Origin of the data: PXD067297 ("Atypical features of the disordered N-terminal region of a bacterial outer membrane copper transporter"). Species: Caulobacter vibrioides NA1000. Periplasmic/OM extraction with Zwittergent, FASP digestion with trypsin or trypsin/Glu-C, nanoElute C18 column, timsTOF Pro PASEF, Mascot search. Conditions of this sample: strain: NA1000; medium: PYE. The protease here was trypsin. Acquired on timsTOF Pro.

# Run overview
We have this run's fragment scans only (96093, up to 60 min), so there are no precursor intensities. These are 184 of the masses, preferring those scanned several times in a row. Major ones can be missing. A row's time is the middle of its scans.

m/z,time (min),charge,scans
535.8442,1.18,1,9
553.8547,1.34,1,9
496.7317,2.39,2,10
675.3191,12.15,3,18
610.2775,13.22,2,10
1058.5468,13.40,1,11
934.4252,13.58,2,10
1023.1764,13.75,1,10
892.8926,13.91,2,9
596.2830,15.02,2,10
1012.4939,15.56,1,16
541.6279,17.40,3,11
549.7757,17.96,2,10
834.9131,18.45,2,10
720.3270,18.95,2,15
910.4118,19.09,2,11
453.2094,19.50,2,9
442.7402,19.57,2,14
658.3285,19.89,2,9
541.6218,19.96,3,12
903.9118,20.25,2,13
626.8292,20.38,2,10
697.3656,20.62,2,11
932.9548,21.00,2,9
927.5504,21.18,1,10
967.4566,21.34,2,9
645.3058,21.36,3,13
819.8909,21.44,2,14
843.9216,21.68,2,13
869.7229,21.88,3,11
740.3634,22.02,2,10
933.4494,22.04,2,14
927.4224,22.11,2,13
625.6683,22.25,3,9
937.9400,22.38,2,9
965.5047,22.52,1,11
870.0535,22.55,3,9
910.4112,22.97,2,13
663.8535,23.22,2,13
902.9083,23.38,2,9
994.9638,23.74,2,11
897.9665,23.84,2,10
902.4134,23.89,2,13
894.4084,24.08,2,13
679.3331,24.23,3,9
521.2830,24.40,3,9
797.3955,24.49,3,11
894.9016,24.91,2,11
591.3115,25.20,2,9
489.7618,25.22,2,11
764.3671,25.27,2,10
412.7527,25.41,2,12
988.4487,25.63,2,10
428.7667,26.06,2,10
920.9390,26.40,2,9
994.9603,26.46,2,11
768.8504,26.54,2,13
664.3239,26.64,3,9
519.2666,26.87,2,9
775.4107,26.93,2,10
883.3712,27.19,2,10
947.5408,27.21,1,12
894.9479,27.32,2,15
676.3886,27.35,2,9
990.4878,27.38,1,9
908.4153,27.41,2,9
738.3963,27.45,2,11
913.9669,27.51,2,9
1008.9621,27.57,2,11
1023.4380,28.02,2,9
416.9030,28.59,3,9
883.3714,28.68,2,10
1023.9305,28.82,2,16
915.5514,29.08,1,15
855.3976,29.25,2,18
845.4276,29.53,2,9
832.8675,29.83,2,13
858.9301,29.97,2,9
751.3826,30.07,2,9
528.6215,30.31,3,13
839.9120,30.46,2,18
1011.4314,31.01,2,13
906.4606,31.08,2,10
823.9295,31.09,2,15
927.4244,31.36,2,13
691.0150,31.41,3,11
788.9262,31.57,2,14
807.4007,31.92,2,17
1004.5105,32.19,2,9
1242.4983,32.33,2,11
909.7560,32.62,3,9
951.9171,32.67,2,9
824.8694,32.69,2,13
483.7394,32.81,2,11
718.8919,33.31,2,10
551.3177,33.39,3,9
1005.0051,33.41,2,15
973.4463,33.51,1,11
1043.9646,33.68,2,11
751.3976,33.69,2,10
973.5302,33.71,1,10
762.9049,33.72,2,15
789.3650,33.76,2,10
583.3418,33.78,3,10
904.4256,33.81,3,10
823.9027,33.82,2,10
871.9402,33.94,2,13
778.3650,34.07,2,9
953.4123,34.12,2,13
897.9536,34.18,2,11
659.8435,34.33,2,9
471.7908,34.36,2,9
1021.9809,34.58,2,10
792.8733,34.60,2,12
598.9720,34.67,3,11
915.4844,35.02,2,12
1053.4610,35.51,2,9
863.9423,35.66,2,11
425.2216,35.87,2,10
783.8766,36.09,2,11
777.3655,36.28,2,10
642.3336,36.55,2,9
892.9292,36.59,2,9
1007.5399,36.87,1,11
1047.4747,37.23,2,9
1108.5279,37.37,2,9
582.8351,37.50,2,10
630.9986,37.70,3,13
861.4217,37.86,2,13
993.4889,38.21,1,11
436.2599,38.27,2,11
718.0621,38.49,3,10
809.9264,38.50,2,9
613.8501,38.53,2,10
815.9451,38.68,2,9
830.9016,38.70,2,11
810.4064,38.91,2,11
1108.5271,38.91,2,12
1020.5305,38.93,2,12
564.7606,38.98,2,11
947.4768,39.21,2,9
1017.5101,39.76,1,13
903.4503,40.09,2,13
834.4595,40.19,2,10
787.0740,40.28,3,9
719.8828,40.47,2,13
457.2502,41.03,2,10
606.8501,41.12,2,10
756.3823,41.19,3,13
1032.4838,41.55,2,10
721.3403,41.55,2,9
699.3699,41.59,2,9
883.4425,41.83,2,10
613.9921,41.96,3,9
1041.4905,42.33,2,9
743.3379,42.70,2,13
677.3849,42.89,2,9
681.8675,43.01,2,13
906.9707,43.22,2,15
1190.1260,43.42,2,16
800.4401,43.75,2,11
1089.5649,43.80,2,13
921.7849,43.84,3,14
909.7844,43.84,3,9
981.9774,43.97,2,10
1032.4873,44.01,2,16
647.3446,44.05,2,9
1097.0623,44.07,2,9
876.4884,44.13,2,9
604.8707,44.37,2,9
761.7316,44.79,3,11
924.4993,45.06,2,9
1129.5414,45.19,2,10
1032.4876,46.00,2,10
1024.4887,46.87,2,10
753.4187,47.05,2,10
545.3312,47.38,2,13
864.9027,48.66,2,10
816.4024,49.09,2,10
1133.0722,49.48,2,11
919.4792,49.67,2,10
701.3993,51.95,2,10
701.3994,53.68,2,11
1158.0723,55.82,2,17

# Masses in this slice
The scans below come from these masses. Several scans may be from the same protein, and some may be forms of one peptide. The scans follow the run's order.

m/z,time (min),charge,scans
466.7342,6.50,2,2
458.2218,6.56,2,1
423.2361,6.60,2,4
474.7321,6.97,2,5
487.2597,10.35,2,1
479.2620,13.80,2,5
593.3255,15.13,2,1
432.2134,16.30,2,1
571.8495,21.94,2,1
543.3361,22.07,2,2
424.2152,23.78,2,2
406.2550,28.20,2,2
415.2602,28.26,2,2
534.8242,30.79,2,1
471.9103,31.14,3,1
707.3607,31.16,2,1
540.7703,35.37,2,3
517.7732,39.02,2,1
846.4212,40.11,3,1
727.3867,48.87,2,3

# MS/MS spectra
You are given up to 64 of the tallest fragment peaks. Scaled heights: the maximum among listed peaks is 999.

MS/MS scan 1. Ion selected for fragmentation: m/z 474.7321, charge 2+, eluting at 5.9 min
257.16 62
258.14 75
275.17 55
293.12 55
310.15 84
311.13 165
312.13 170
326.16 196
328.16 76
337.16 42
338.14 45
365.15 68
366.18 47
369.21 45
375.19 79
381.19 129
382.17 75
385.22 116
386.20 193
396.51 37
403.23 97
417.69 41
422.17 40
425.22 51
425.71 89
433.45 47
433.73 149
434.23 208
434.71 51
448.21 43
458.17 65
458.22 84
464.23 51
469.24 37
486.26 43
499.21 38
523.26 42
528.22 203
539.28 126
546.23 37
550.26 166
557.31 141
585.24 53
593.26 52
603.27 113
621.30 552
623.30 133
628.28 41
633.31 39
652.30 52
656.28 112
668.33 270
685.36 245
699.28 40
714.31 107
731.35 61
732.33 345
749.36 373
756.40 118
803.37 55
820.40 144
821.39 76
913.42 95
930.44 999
Assigned peaks: 403.23 is y(3), 550.26 is y(4), 621.30 is y(5), 749.36 is y(6), 375.19 is y(6)++, 820.40 is y(7), 328.16 is b(3), 546.23 is b(5), 257.16 is y(2)-H2O, 258.14 is y(2)-NH3, 385.22 is y(3)-H2O, 386.20 is y(3)-NH3, 486.26 is y(4)-CH4SO, 557.31 is y(5)-CH4SO, 685.36 is y(6)-CH4SO, 732.33 is y(6)-NH3, 756.40 is y(7)-CH4SO, 803.37 is y(7)-NH3, 310.15 is b(3)-H2O, 311.13 is b(3)-NH3, 381.19 is b(4)-H2O, 382.17 is b(4)-NH3, 528.22 is b(5)-H2O, 656.28 is b(6)-H2O
Candidate: QAQAM[+15.9949]QQK (confident, 99%)
From: Nucleoid-associated protein CCNA_00269 (CCNA_00269, B8GYD9)

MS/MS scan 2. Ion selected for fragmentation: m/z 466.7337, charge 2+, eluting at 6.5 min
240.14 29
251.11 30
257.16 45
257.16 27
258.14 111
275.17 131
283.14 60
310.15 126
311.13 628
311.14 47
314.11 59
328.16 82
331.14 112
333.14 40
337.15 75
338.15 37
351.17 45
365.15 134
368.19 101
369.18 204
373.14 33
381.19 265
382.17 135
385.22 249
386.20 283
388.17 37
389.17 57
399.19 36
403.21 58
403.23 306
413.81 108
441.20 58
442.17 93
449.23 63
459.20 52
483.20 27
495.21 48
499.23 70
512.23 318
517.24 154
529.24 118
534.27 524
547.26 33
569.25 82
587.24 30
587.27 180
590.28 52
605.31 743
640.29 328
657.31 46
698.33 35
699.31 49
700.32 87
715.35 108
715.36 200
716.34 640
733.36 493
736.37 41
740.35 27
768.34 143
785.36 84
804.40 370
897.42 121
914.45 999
Compared with scan 1, the neutral mass is about 16.00 Da lighter. The peaks in common include that scan's b(3) and y(3). Shifted by that mass: that scan's y(4) to 534.27, y(5) to 605.31, y(6) to 733.36, y(7) to 804.40.
Assigned peaks: 275.17 is y(2), 403.23 is y(3), 534.27 is y(4), 605.31 is y(5), 733.36 is y(6), 804.40 is y(7), 328.16 is b(3), 257.16 is y(2)-H2O, 258.14 is y(2)-NH3, 385.22 is y(3)-H2O, 386.20 is y(3)-NH3, 517.24 is y(4)-NH3, 716.34 is y(6)-NH3, 310.15 is b(3)-H2O, 311.13 is b(3)-NH3, 381.19 is b(4)-H2O, 382.17 is b(4)-NH3, 512.23 is b(5)-H2O, 640.29 is b(6)-H2O, 768.34 is b(7)-H2O, 388.17 is internal MQQ, 459.20 is internal QAMQ
Candidate: QAQAMQQK (confident, 99%)
From: Nucleoid-associated protein CCNA_00269 (CCNA_00269, B8GYD9)

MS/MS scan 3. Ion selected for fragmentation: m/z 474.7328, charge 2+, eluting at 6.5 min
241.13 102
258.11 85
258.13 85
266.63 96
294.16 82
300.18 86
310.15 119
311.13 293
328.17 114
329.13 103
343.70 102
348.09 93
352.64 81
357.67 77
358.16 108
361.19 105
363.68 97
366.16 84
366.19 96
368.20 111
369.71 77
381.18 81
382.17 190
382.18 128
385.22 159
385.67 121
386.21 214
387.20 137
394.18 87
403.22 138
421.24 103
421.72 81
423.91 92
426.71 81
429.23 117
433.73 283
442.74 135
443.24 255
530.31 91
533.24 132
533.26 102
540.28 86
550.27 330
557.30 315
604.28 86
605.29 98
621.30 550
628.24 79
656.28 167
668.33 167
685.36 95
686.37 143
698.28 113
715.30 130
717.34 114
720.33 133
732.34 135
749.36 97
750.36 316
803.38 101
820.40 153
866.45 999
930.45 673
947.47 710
Same precursor as scan 1. Recurring here: scan 1's b(3), y(4), y(5), y(6) and y(7).
Assigned peaks: 550.27 is y(4), 621.30 is y(5), 749.36 is y(6), 820.40 is y(7), 328.17 is b(3), 385.22 is y(3)-H2O, 386.21 is y(3)-NH3, 533.24 is y(4)-NH3, 557.30 is y(5)-CH4SO, 604.28 is y(5)-NH3, 685.36 is y(6)-CH4SO, 732.34 is y(6)-NH3, 803.38 is y(7)-NH3, 310.15 is b(3)-H2O, 311.13 is b(3)-NH3, 382.18 is b(4)-NH3, 656.28 is b(6)-H2O
Candidate: QAQAM[+15.9949]QQK (confident, 99%)
From: Nucleoid-associated protein CCNA_00269 (CCNA_00269, B8GYD9)

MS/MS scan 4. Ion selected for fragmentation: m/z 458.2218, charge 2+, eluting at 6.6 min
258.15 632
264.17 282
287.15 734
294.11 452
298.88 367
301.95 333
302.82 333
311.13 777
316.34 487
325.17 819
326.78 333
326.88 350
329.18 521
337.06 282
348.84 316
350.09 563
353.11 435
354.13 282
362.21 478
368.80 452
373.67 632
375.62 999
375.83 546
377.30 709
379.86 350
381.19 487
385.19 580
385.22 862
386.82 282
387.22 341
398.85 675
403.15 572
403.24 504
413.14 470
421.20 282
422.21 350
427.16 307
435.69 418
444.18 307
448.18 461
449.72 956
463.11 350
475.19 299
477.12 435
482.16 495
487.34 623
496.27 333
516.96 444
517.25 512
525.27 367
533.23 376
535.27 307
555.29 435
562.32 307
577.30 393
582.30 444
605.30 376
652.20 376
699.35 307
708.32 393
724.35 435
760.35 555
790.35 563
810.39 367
Relative to scan 2, the neutral mass is about 17.02 Da lighter. Shared peaks include that scan's y(3) and y(5). Shifted by that mass: scan 2's b(3) to 311.13.
Assigned peaks: 403.24 is y(3), 605.30 is y(5), 311.13 is b(3), 258.15 is y(2)-NH3, 517.25 is y(4)-NH3, 294.11 is b(3)-NH3
Candidate: [-17.0265]-QAQAMQQK (leaning, 75%); else anything else (doubtful, 25%)
From: Nucleoid-associated protein CCNA_00269 (CCNA_00269, B8GYD9), if the peptide is right

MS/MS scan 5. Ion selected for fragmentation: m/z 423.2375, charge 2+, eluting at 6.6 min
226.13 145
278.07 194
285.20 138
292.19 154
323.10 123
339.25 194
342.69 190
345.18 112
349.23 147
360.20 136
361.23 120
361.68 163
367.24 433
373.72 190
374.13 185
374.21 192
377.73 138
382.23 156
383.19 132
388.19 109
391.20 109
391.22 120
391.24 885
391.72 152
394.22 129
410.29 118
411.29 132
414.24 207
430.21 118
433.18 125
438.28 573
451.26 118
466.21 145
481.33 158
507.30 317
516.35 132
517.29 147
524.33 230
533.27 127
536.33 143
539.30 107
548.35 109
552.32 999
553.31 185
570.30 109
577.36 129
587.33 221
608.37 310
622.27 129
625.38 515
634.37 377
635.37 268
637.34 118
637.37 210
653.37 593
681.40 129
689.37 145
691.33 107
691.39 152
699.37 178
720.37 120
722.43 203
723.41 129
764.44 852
Assigned peaks: 689.37 is y(6), 345.18 is y(6)++, 367.24 is b(3), 438.28 is b(4), 552.32 is b(5), 699.37 is b(6), 349.23 is b(3)-H2O, 339.25 is a(3), 410.29 is a(4), 524.33 is a(5), 391.24 is prec-CH4SO++, 414.24 is prec-H2O++
Candidate: RPLANM[+15.9949]K (fairly confident, 95%)
From: Multicopper oxidase PcoA (CCNA_01015, A0A0H3C598)

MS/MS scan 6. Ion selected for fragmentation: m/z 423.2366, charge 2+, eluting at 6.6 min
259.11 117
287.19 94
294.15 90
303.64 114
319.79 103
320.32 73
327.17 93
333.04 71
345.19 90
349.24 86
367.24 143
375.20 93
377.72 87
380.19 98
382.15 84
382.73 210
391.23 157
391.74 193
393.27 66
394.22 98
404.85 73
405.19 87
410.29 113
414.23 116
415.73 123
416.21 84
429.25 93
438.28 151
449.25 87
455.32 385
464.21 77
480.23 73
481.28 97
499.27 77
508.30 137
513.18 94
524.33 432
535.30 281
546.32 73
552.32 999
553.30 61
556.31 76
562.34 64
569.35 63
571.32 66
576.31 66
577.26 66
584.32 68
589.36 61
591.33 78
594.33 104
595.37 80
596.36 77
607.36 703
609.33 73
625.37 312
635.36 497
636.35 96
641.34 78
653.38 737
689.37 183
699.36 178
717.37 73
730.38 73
Same precursor as scan 5 and at about the same time. Recurring here: that scan's b(3), b(4), b(5), b(6), y(6) and y(6)++.
Assigned peaks: 294.15 is y(2), 689.37 is y(6), 345.19 is y(6)++, 367.24 is b(3), 438.28 is b(4), 552.32 is b(5), 699.36 is b(6), 349.24 is b(3)-H2O, 535.30 is b(5)-NH3, 635.36 is b(6)-CH4SO, 410.29 is a(4), 524.33 is a(5), 391.23 is prec-CH4SO++, 414.23 is prec-H2O++
Candidate: RPLANM[+15.9949]K (fairly confident, 95%)
From: Multicopper oxidase PcoA (CCNA_01015, A0A0H3C598)

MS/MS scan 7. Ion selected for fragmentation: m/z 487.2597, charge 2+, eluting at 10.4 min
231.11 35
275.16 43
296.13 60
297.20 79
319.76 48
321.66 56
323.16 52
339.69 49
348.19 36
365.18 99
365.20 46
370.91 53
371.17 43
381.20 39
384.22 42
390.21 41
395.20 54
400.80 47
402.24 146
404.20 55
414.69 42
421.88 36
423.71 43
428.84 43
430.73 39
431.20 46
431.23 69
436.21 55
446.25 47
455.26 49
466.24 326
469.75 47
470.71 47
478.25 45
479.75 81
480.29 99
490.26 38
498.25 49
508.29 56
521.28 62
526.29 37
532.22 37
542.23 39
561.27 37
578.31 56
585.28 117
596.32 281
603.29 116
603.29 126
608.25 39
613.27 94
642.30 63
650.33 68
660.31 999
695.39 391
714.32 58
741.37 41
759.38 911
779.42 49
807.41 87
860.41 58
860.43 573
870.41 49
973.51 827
Assigned peaks: 365.18 is y(3), 466.24 is y(4), 603.29 is y(5), 660.31 is y(6), 759.38 is y(7), 860.43 is y(8), 508.29 is b(5), 402.24 is y(4)-CH4SO, 585.28 is y(5)-H2O, 596.32 is y(6)-CH4SO, 642.30 is y(6)-H2O, 321.66 is y(6)-H2O++, 695.39 is y(7)-CH4SO, 741.37 is y(7)-H2O, 480.29 is a(5), 455.26 is prec-CH4SO++, 478.25 is prec-H2O++, 973.51 is prec, 296.13 is internal GHT
Candidate: LTVGHTM[+15.9949]AK (confident, 99%)
From: Multicopper oxidase PcoA (CCNA_01015, A0A0H3C598)

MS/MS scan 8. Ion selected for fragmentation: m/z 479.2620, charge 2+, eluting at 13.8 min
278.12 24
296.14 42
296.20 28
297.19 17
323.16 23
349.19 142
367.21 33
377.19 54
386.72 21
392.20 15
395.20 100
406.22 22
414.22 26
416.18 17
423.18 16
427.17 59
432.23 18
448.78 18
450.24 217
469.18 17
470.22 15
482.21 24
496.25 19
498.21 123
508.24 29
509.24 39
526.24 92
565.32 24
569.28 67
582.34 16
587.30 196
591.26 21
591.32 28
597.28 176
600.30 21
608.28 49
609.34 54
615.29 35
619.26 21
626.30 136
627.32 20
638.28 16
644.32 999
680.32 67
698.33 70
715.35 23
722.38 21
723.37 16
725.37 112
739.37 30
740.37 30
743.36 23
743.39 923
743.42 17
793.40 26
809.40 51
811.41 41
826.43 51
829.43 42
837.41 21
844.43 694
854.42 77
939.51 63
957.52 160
Against scan 7, this peptide measures about 16.00 Da lighter. Shifted by that mass: that scan's y(4) to 450.24, y(5) to 587.30, y(6) to 644.32, y(7) to 743.39, y(8) to 844.43.
Assigned peaks: 450.24 is y(4), 587.30 is y(5), 644.32 is y(6), 743.39 is y(7), 844.43 is y(8), 609.34 is b(6), 740.37 is b(7), 811.41 is b(8), 432.23 is y(4)-H2O, 569.28 is y(5)-H2O, 725.37 is y(7)-H2O, 826.43 is y(8)-H2O, 296.20 is b(3)-H2O, 591.32 is b(6)-H2O, 793.40 is b(8)-H2O, 957.52 is prec, 278.12 is internal GHT-H2O, 296.14 is internal GHT, 395.20 is internal TVGH, 427.17 is internal GHTM
Candidate: LTVGHTMAK (confident, 99%)
From: Multicopper oxidase PcoA (CCNA_01015, A0A0H3C598)

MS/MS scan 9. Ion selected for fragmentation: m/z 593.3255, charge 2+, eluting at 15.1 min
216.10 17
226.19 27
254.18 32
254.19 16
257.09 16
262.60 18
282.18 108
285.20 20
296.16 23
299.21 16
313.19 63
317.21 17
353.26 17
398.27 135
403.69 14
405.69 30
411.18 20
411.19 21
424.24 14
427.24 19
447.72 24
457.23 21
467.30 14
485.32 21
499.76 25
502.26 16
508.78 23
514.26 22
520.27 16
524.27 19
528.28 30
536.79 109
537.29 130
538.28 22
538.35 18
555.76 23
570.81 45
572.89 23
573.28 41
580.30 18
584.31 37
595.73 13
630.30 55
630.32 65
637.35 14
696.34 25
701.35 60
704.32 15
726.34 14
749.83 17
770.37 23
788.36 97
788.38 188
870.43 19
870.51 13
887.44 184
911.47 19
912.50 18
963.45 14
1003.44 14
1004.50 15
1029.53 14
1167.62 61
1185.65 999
Assigned peaks: 573.28 is y(4), 630.32 is y(5), 701.35 is y(6), 788.38 is y(7), 887.44 is y(8), 536.79 is y(9)++, 299.21 is b(2), 398.27 is b(3), 485.32 is b(4), 770.37 is y(7)-H2O, 870.43 is y(8)-NH3, 528.28 is y(9)-NH3++, 467.30 is b(4)-H2O, 584.31 is prec-H2O++, 1185.65 is prec, 216.10 is internal SAG, 537.29 is y(9)++ 13C
Candidate: LK[+57.0215]VSAGHFNR (leaning, 75%); else anything else (doubtful, 25%)
From: Multicopper oxidase PcoA (CCNA_01015, A0A0H3C598), if the peptide is right

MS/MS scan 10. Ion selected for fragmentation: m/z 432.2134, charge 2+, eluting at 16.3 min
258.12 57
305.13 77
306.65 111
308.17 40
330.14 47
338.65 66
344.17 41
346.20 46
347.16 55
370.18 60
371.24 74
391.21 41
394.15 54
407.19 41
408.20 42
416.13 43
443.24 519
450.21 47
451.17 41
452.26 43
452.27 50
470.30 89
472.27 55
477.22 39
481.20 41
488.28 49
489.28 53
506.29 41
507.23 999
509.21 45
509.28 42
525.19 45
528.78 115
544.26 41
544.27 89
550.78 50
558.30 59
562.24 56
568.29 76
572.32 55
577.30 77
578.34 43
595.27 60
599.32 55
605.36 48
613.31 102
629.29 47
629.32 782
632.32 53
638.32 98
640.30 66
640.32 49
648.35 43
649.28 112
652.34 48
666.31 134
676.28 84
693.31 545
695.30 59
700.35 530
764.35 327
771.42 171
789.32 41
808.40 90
Assigned peaks: 450.21 is y(3), 507.23 is y(4), 693.31 is y(5), 347.16 is y(5)++, 764.35 is y(6), 305.13 is y(2)-NH3, 443.24 is y(4)-CH4SO, 629.32 is y(5)-CH4SO, 676.28 is y(5)-NH3, 700.35 is y(6)-CH4SO
Candidate: VAWGQM[+15.9949]R (confident, 98%)
From: Multicopper oxidase PcoA (CCNA_01015, A0A0H3C598)

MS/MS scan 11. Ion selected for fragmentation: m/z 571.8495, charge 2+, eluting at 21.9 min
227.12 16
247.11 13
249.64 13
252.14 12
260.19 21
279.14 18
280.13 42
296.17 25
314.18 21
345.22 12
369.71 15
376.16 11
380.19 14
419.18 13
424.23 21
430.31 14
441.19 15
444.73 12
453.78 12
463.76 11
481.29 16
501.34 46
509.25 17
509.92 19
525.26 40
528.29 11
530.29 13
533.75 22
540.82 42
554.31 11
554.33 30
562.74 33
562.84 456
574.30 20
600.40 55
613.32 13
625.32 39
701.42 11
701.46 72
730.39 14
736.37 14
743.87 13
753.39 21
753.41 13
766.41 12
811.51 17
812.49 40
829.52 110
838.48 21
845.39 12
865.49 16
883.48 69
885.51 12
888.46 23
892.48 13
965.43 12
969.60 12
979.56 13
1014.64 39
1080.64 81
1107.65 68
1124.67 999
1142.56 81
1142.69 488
Assigned peaks: 260.19 is y(2), 430.31 is y(4), 501.34 is y(5), 600.40 is y(6), 701.46 is y(7), 829.52 is y(8), 1014.64 is y(9), 314.18 is b(2), 883.48 is b(8), 811.51 is y(8)-H2O, 812.49 is y(8)-NH3, 296.17 is b(2)-H2O, 424.23 is b(3)-H2O, 625.32 is b(5)-NH3, 753.39 is b(7)-NH3, 865.49 is b(8)-H2O, 979.56 is b(9)-NH3, 562.84 is prec-H2O++, 1142.69 is prec
Candidate: QK[+57.0215]QTVAGLLK (fairly confident, 85%); else anything else (doubtful, 15%)
From: Multicopper oxidase PcoA (CCNA_01015, A0A0H3C598)

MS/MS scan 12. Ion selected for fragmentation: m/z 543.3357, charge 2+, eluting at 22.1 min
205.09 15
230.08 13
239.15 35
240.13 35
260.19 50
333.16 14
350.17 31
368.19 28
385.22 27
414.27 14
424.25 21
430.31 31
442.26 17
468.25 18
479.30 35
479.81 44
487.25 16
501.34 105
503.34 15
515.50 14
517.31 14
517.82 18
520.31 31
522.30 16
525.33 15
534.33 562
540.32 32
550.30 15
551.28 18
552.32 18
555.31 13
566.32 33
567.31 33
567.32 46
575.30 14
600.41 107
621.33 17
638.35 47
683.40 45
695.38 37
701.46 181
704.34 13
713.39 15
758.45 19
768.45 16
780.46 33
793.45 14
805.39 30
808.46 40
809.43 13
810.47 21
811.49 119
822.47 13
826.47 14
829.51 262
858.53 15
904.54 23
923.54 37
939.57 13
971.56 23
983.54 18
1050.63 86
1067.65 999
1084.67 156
Against scan 11, the neutral mass is about 57.03 Da lighter. Recurring here: that scan's y(2), y(4), y(5), y(6), y(7) and y(8). Moved by the same mass: scan 11's b(8) to 826.47.
Assigned peaks: 260.19 is y(2), 430.31 is y(4), 501.34 is y(5), 600.41 is y(6), 701.46 is y(7), 829.51 is y(8), 479.30 is y(9)++, 385.22 is b(3), 713.39 is b(7), 826.47 is b(8), 939.57 is b(9), 811.49 is y(8)-H2O, 239.15 is b(2)-H2O, 240.13 is b(2)-NH3, 368.19 is b(3)-NH3, 468.25 is b(4)-H2O, 567.32 is b(5)-H2O, 638.35 is b(6)-H2O, 695.38 is b(7)-H2O, 808.46 is b(8)-H2O, 534.33 is prec-H2O++
Candidate: QKQTVAGLLK (confident, 99%)
From: Multicopper oxidase PcoA (CCNA_01015, A0A0H3C598)

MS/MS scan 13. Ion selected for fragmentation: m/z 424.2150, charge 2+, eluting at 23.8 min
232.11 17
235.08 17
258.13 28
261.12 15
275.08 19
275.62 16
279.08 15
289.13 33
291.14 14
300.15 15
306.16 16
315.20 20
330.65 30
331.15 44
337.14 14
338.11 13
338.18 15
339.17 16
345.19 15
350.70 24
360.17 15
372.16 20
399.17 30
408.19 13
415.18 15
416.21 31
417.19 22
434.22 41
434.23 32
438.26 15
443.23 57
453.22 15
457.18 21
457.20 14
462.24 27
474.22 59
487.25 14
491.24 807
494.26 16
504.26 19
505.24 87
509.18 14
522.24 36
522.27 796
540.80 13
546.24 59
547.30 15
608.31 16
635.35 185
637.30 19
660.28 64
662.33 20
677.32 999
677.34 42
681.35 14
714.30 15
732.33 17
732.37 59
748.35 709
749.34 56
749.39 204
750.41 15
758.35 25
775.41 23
Relative to scan 10, this peptide measures about 16.00 Da lighter. Moved by the same mass, divided by the ion's charge: that scan's y(3) to 434.22, y(4) to 491.24, y(5) to 677.32, y(5)++ to 339.17, y(6) to 748.35.
Assigned peaks: 306.16 is y(2), 434.22 is y(3), 491.24 is y(4), 677.32 is y(5), 339.17 is y(5)++, 748.35 is y(6), 289.13 is y(2)-NH3, 417.19 is y(3)-NH3, 474.22 is y(4)-NH3, 330.65 is y(5)-NH3++
Candidate: VAWGQMR (confident, 99%)
From: Multicopper oxidase PcoA (CCNA_01015, A0A0H3C598)

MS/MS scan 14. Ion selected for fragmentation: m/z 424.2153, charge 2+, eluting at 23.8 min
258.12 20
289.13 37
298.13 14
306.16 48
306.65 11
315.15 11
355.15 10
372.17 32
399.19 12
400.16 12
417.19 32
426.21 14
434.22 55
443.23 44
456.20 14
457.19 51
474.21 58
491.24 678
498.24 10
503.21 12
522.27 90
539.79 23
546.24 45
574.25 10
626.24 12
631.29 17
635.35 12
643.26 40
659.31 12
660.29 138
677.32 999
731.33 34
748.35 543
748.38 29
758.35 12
Same precursor as scan 13 and at about the same time. Shared peaks include that scan's y(2), y(3), y(4), y(5) and y(6).
Assigned peaks: 306.16 is y(2), 434.22 is y(3), 491.24 is y(4), 677.32 is y(5), 748.35 is y(6), 289.13 is y(2)-NH3, 417.19 is y(3)-NH3, 474.21 is y(4)-NH3, 660.29 is y(5)-NH3, 731.33 is y(6)-NH3, 258.12 is internal AW, 315.15 is internal AWG, 372.17 is internal WGQ, 503.21 is internal WGQM
Candidate: VAWGQMR (confident, 99%)
From: Multicopper oxidase PcoA (CCNA_01015, A0A0H3C598)

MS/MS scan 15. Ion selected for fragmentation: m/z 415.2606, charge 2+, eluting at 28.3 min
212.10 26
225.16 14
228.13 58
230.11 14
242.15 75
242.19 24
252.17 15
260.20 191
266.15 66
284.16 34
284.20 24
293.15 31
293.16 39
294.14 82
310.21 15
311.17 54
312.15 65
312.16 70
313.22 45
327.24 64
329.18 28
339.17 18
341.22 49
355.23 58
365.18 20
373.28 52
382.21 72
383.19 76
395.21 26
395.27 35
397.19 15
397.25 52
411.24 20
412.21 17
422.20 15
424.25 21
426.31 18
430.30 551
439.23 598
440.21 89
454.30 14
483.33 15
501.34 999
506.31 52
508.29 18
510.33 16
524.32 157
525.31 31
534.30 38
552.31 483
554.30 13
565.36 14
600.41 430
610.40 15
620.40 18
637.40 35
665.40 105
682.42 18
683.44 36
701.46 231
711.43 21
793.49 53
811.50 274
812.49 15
Against scan 12, the neutral mass is about 256.15 Da lighter. Recurring here: scan 12's y(2), y(4), y(5), y(6) and y(7).
Assigned peaks: 260.20 is y(2), 373.28 is y(3), 430.30 is y(4), 501.34 is y(5), 600.41 is y(6), 701.46 is y(7), 230.11 is b(2), 329.18 is b(3), 242.19 is y(2)-H2O, 683.44 is y(7)-H2O, 212.10 is b(2)-H2O, 311.17 is b(3)-H2O, 312.16 is b(3)-NH3, 382.21 is b(4)-H2O, 383.19 is b(4)-NH3, 439.23 is b(5)-H2O, 440.21 is b(5)-NH3, 552.31 is b(6)-H2O, 665.40 is b(7)-H2O, 228.13 is internal VAG, 242.15 is internal AGL, 284.20 is internal GLL, 341.22 is internal VAGL, 355.23 is internal AGLL
Candidate: QTVAGLLK (confident, 99%)
From: Multicopper oxidase PcoA (CCNA_01015, A0A0H3C598)

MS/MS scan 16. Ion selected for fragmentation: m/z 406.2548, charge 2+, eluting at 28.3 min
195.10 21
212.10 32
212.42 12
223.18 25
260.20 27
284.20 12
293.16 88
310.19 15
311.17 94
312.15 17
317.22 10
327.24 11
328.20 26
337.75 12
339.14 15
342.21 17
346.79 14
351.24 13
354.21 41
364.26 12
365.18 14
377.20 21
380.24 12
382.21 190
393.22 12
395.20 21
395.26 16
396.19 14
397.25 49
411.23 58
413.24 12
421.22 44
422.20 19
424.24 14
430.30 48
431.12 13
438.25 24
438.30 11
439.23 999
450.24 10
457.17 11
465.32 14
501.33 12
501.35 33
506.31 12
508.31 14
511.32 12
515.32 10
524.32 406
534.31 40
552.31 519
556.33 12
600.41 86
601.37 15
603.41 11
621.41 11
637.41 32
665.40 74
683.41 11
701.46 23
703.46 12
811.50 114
Assigned peaks: -
Candidate: no reliable match

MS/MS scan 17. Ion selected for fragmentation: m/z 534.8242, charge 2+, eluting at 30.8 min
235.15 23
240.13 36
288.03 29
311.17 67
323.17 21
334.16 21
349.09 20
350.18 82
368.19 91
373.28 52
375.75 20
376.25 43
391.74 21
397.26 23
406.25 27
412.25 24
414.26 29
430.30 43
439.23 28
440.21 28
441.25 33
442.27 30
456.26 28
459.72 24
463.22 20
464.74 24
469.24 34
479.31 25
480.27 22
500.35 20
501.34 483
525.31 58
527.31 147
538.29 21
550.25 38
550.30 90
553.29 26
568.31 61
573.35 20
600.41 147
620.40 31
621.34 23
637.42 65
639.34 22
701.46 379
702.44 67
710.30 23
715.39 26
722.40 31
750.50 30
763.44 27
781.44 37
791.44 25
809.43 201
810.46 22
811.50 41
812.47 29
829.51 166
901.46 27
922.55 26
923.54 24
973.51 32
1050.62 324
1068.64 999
Against scan 12, the neutral mass is about 17.02 Da lighter. Recurring here: scan 12's y(4), y(5), y(6), y(7), y(8) and y(9)++. Moved by the same mass: that scan's b(3) to 368.19.
Assigned peaks: 373.28 is y(3), 430.30 is y(4), 501.34 is y(5), 600.41 is y(6), 701.46 is y(7), 829.51 is y(8), 479.31 is y(9)++, 240.13 is b(2), 368.19 is b(3), 469.24 is b(4), 568.31 is b(5), 639.34 is b(6), 811.50 is y(8)-H2O, 812.47 is y(8)-NH3, 406.25 is y(8)-H2O++, 350.18 is b(3)-H2O, 550.30 is b(5)-H2O, 621.34 is b(6)-H2O, 311.17 is b(6)-H2O++, 791.44 is b(8)-H2O, 441.25 is a(4), 1068.64 is prec
Candidate: [-17.0265]-QKQTVAGLLK (confident, 99%)
From: Multicopper oxidase PcoA (CCNA_01015, A0A0H3C598)

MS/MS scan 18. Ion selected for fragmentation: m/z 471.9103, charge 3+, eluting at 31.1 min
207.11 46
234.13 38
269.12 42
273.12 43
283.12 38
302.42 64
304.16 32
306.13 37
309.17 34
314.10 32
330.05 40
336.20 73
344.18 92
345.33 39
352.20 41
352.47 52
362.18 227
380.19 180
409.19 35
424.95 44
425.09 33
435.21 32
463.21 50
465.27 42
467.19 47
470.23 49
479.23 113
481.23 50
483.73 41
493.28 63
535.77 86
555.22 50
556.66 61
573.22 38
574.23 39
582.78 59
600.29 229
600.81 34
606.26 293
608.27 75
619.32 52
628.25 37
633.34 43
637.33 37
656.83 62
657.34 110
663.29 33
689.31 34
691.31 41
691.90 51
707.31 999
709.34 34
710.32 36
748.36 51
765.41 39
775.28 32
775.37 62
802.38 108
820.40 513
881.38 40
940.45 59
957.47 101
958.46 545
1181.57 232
Assigned peaks: 304.16 is y(2), 435.21 is y(3), 606.26 is y(5), 707.31 is y(6), 820.40 is y(7), 957.47 is y(8), 479.23 is y(8)++, 535.77 is y(9)++, 600.29 is y(10)++, 656.83 is y(11)++, 344.18 is b(3), 689.31 is y(6)-H2O, 802.38 is y(7)-H2O, 470.23 is y(8)-H2O++, 1181.57 is y(10)-H2O, 352.20 is internal HLT, 493.28 is internal IEIH
Candidate: TIEIHLTGNMER (confident, 99%)
From: Multicopper oxidase PcoA (CCNA_01015, A0A0H3C598)

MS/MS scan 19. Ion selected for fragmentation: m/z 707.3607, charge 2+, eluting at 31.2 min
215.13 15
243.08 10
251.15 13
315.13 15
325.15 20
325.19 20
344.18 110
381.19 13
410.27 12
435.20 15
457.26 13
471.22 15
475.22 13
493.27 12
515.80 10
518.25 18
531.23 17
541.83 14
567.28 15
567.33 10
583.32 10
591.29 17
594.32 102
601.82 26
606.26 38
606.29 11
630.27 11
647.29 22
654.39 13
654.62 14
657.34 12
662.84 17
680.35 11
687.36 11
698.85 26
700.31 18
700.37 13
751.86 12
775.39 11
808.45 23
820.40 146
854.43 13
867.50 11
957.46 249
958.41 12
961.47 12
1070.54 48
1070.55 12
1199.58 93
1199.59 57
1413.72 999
Same neutral mass as scan 18, at another charge and at about the same time. Shared peaks include that scan's b(3), y(3), y(5), y(7) and y(8).
Assigned peaks: 435.20 is y(3), 606.26 is y(5), 820.40 is y(7), 957.46 is y(8), 1070.54 is y(9), 1199.58 is y(10), 344.18 is b(3), 457.26 is b(4), 594.32 is b(5), 808.45 is b(7), 531.23 is y(4)-H2O, 591.29 is y(10)-H2O++, 698.85 is prec-NH3++, 1413.72 is prec
Candidate: TIEIHLTGNMER (confident, 99%)
From: Multicopper oxidase PcoA (CCNA_01015, A0A0H3C598)

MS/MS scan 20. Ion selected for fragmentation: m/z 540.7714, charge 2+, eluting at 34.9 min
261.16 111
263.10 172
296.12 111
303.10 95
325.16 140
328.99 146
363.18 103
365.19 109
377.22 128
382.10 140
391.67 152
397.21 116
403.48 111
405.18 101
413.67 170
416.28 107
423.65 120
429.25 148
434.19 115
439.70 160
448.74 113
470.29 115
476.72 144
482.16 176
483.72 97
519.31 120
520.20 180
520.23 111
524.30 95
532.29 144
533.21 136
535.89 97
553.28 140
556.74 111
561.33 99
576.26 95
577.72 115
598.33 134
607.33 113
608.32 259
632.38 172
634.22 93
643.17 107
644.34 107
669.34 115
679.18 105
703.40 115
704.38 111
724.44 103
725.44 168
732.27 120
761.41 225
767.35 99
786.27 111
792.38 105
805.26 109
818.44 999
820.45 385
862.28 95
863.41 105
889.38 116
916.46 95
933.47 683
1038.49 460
Assigned peaks: 561.33 is y(5), 632.38 is y(6), 761.41 is y(7), 818.44 is y(8), 933.47 is y(9), 263.10 is b(2), 520.20 is b(5)
Candidate: FDGEAFGPLK (leaning, 75%); else FDGEAFGPIK (doubtful, 20%)
I/L variants: identical fragment masses.
From: Multicopper oxidase PcoA (CCNA_01015, A0A0H3C598)

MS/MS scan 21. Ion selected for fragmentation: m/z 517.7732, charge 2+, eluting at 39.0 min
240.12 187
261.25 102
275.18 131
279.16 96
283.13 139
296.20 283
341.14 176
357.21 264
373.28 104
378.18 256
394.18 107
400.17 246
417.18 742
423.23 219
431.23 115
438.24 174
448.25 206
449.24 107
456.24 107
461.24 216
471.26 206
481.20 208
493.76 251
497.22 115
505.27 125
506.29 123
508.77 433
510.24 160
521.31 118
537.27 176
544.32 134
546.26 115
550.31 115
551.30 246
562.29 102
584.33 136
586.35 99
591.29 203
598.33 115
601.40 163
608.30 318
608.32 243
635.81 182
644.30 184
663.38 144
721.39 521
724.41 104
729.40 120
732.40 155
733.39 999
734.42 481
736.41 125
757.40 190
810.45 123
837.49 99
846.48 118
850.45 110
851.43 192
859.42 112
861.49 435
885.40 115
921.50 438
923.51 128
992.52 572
Assigned peaks: 448.25 is y(4), 505.27 is y(5), 733.39 is y(7), 861.49 is y(8), 417.18 is b(3), 644.30 is b(6), 757.40 is b(7), 431.23 is y(4)-NH3, 508.77 is prec-H2O++, 357.21 is internal KDL
Candidate: [+42.0106]-MKDLGGLMK (confident, 98%)
From: Nucleoid-associated protein CCNA_00269 (CCNA_00269, B8GYD9)

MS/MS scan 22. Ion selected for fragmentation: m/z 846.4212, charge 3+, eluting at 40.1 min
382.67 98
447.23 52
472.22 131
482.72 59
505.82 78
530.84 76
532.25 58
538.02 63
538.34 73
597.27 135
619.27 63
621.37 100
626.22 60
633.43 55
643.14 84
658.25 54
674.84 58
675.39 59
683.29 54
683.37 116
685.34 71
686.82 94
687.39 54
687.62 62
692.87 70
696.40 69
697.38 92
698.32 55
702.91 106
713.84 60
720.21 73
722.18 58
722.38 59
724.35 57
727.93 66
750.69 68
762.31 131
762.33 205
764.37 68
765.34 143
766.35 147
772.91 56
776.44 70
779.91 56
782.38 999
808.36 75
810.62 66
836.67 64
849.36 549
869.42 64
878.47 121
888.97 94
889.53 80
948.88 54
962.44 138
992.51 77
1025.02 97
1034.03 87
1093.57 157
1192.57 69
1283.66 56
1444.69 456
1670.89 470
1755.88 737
Assigned peaks: 762.33 is y(6), 849.36 is y(7), 962.44 is y(8), 532.25 is y(9)++, 1444.69 is y(13), 1755.88 is y(16), 472.22 is b(5), 782.38 is b(8), 992.51 is b(10), 1093.57 is b(11), 713.84 is y(13)-H2O++, 869.42 is y(16)-H2O++, 1025.02 is y(19)-NH3++, 764.37 is b(8)-H2O, 765.34 is b(8)-NH3, 1670.89 is b(17)-H2O
Candidate: AQSNAPNVPLTPGVQTISPM[+15.9949]PMDR (tentative, 55%); else AQSNAPNVPLTPGVQTISPMPM[+15.9949]DR (doubtful, 35%)
Positional isomers that this scan does not fully resolve.
From: Multicopper oxidase PcoA (CCNA_01015, A0A0H3C598)

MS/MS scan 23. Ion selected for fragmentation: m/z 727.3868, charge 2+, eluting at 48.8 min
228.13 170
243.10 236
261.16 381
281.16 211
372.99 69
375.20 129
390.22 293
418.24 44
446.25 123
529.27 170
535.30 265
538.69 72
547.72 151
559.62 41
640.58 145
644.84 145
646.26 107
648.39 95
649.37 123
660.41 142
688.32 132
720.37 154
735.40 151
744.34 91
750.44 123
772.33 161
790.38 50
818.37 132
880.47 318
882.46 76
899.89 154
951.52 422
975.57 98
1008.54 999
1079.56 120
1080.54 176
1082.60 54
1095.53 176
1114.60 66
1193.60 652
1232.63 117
Assigned peaks: 535.30 is y(4), 648.39 is y(5), 880.47 is y(7), 951.52 is y(8), 1008.54 is y(9), 1079.56 is y(10), 1193.60 is y(11), 261.16 is b(2), 375.20 is b(3), 446.25 is b(4), 644.84 is y(12)-H2O++, 688.32 is b(7)-NH3, 418.24 is a(4)
Candidate: FINAGAMTIFNVR (confident, 99%)
From: Multicopper oxidase PcoA (CCNA_01015, A0A0H3C598)

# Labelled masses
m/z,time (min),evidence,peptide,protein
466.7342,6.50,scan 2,QAQAMQQK,CCNA_00269
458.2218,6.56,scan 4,[-17.0265]-QAQAMQQK (uncertain),"CCNA_00269, if the peptide is right"
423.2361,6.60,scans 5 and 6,RPLANM[+15.9949]K,Multicopper oxidase PcoA (A0A0H3C598)
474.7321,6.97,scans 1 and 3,QAQAM[+15.9949]QQK,CCNA_00269
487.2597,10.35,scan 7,LTVGHTM[+15.9949]AK,Multicopper oxidase PcoA (A0A0H3C598)
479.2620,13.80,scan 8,LTVGHTMAK,Multicopper oxidase PcoA (A0A0H3C598)
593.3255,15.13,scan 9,LK[+57.0215]VSAGHFNR (uncertain),"Multicopper oxidase PcoA (A0A0H3C598), if the peptide is right"
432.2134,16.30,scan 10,VAWGQM[+15.9949]R,Multicopper oxidase PcoA (A0A0H3C598)
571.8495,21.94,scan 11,QK[+57.0215]QTVAGLLK,Multicopper oxidase PcoA (A0A0H3C598)
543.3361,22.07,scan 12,QKQTVAGLLK,Multicopper oxidase PcoA (A0A0H3C598)
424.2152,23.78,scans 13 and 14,VAWGQMR,Multicopper oxidase PcoA (A0A0H3C598)
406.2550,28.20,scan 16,unassigned,-
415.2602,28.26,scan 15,QTVAGLLK,Multicopper oxidase PcoA (A0A0H3C598)
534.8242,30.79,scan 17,[-17.0265]-QKQTVAGLLK,Multicopper oxidase PcoA (A0A0H3C598)
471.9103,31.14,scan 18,TIEIHLTGNMER,Multicopper oxidase PcoA (A0A0H3C598)
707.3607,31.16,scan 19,TIEIHLTGNMER,Multicopper oxidase PcoA (A0A0H3C598)
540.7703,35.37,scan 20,FDGEAFGPLK (I or L uncertain),Multicopper oxidase PcoA (A0A0H3C598)
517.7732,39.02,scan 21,[+42.0106]-MKDLGGLMK,CCNA_00269
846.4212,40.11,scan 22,AQSNAPNVPLTPGVQTISPM[+15.9949]PMDR (site uncertain),Multicopper oxidase PcoA (A0A0H3C598)
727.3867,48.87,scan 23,FINAGAMTIFNVR,Multicopper oxidase PcoA (A0A0H3C598)

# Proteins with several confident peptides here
- Scans 1, 2, 3 and 21: 2 peptides of Nucleoid-associated protein CCNA_00269 (CCNA_00269, B8GYD9). These scans cover residues 1-17 of its 109 residues. Scan 4 may belong here too.
- Scans 5, 6, 7, 8, 10, 11, 12, 13, 14, 15, 17, 18, 19, 20, 22 and 23: 9 peptides of Multicopper oxidase PcoA (CCNA_01015, A0A0H3C598). These scans cover residues 46-54, 199-208, 218-224, 265-277, 354-360, 382-405, 441-452 and 457-466 of its 561 residues. Scan 9 may belong here too.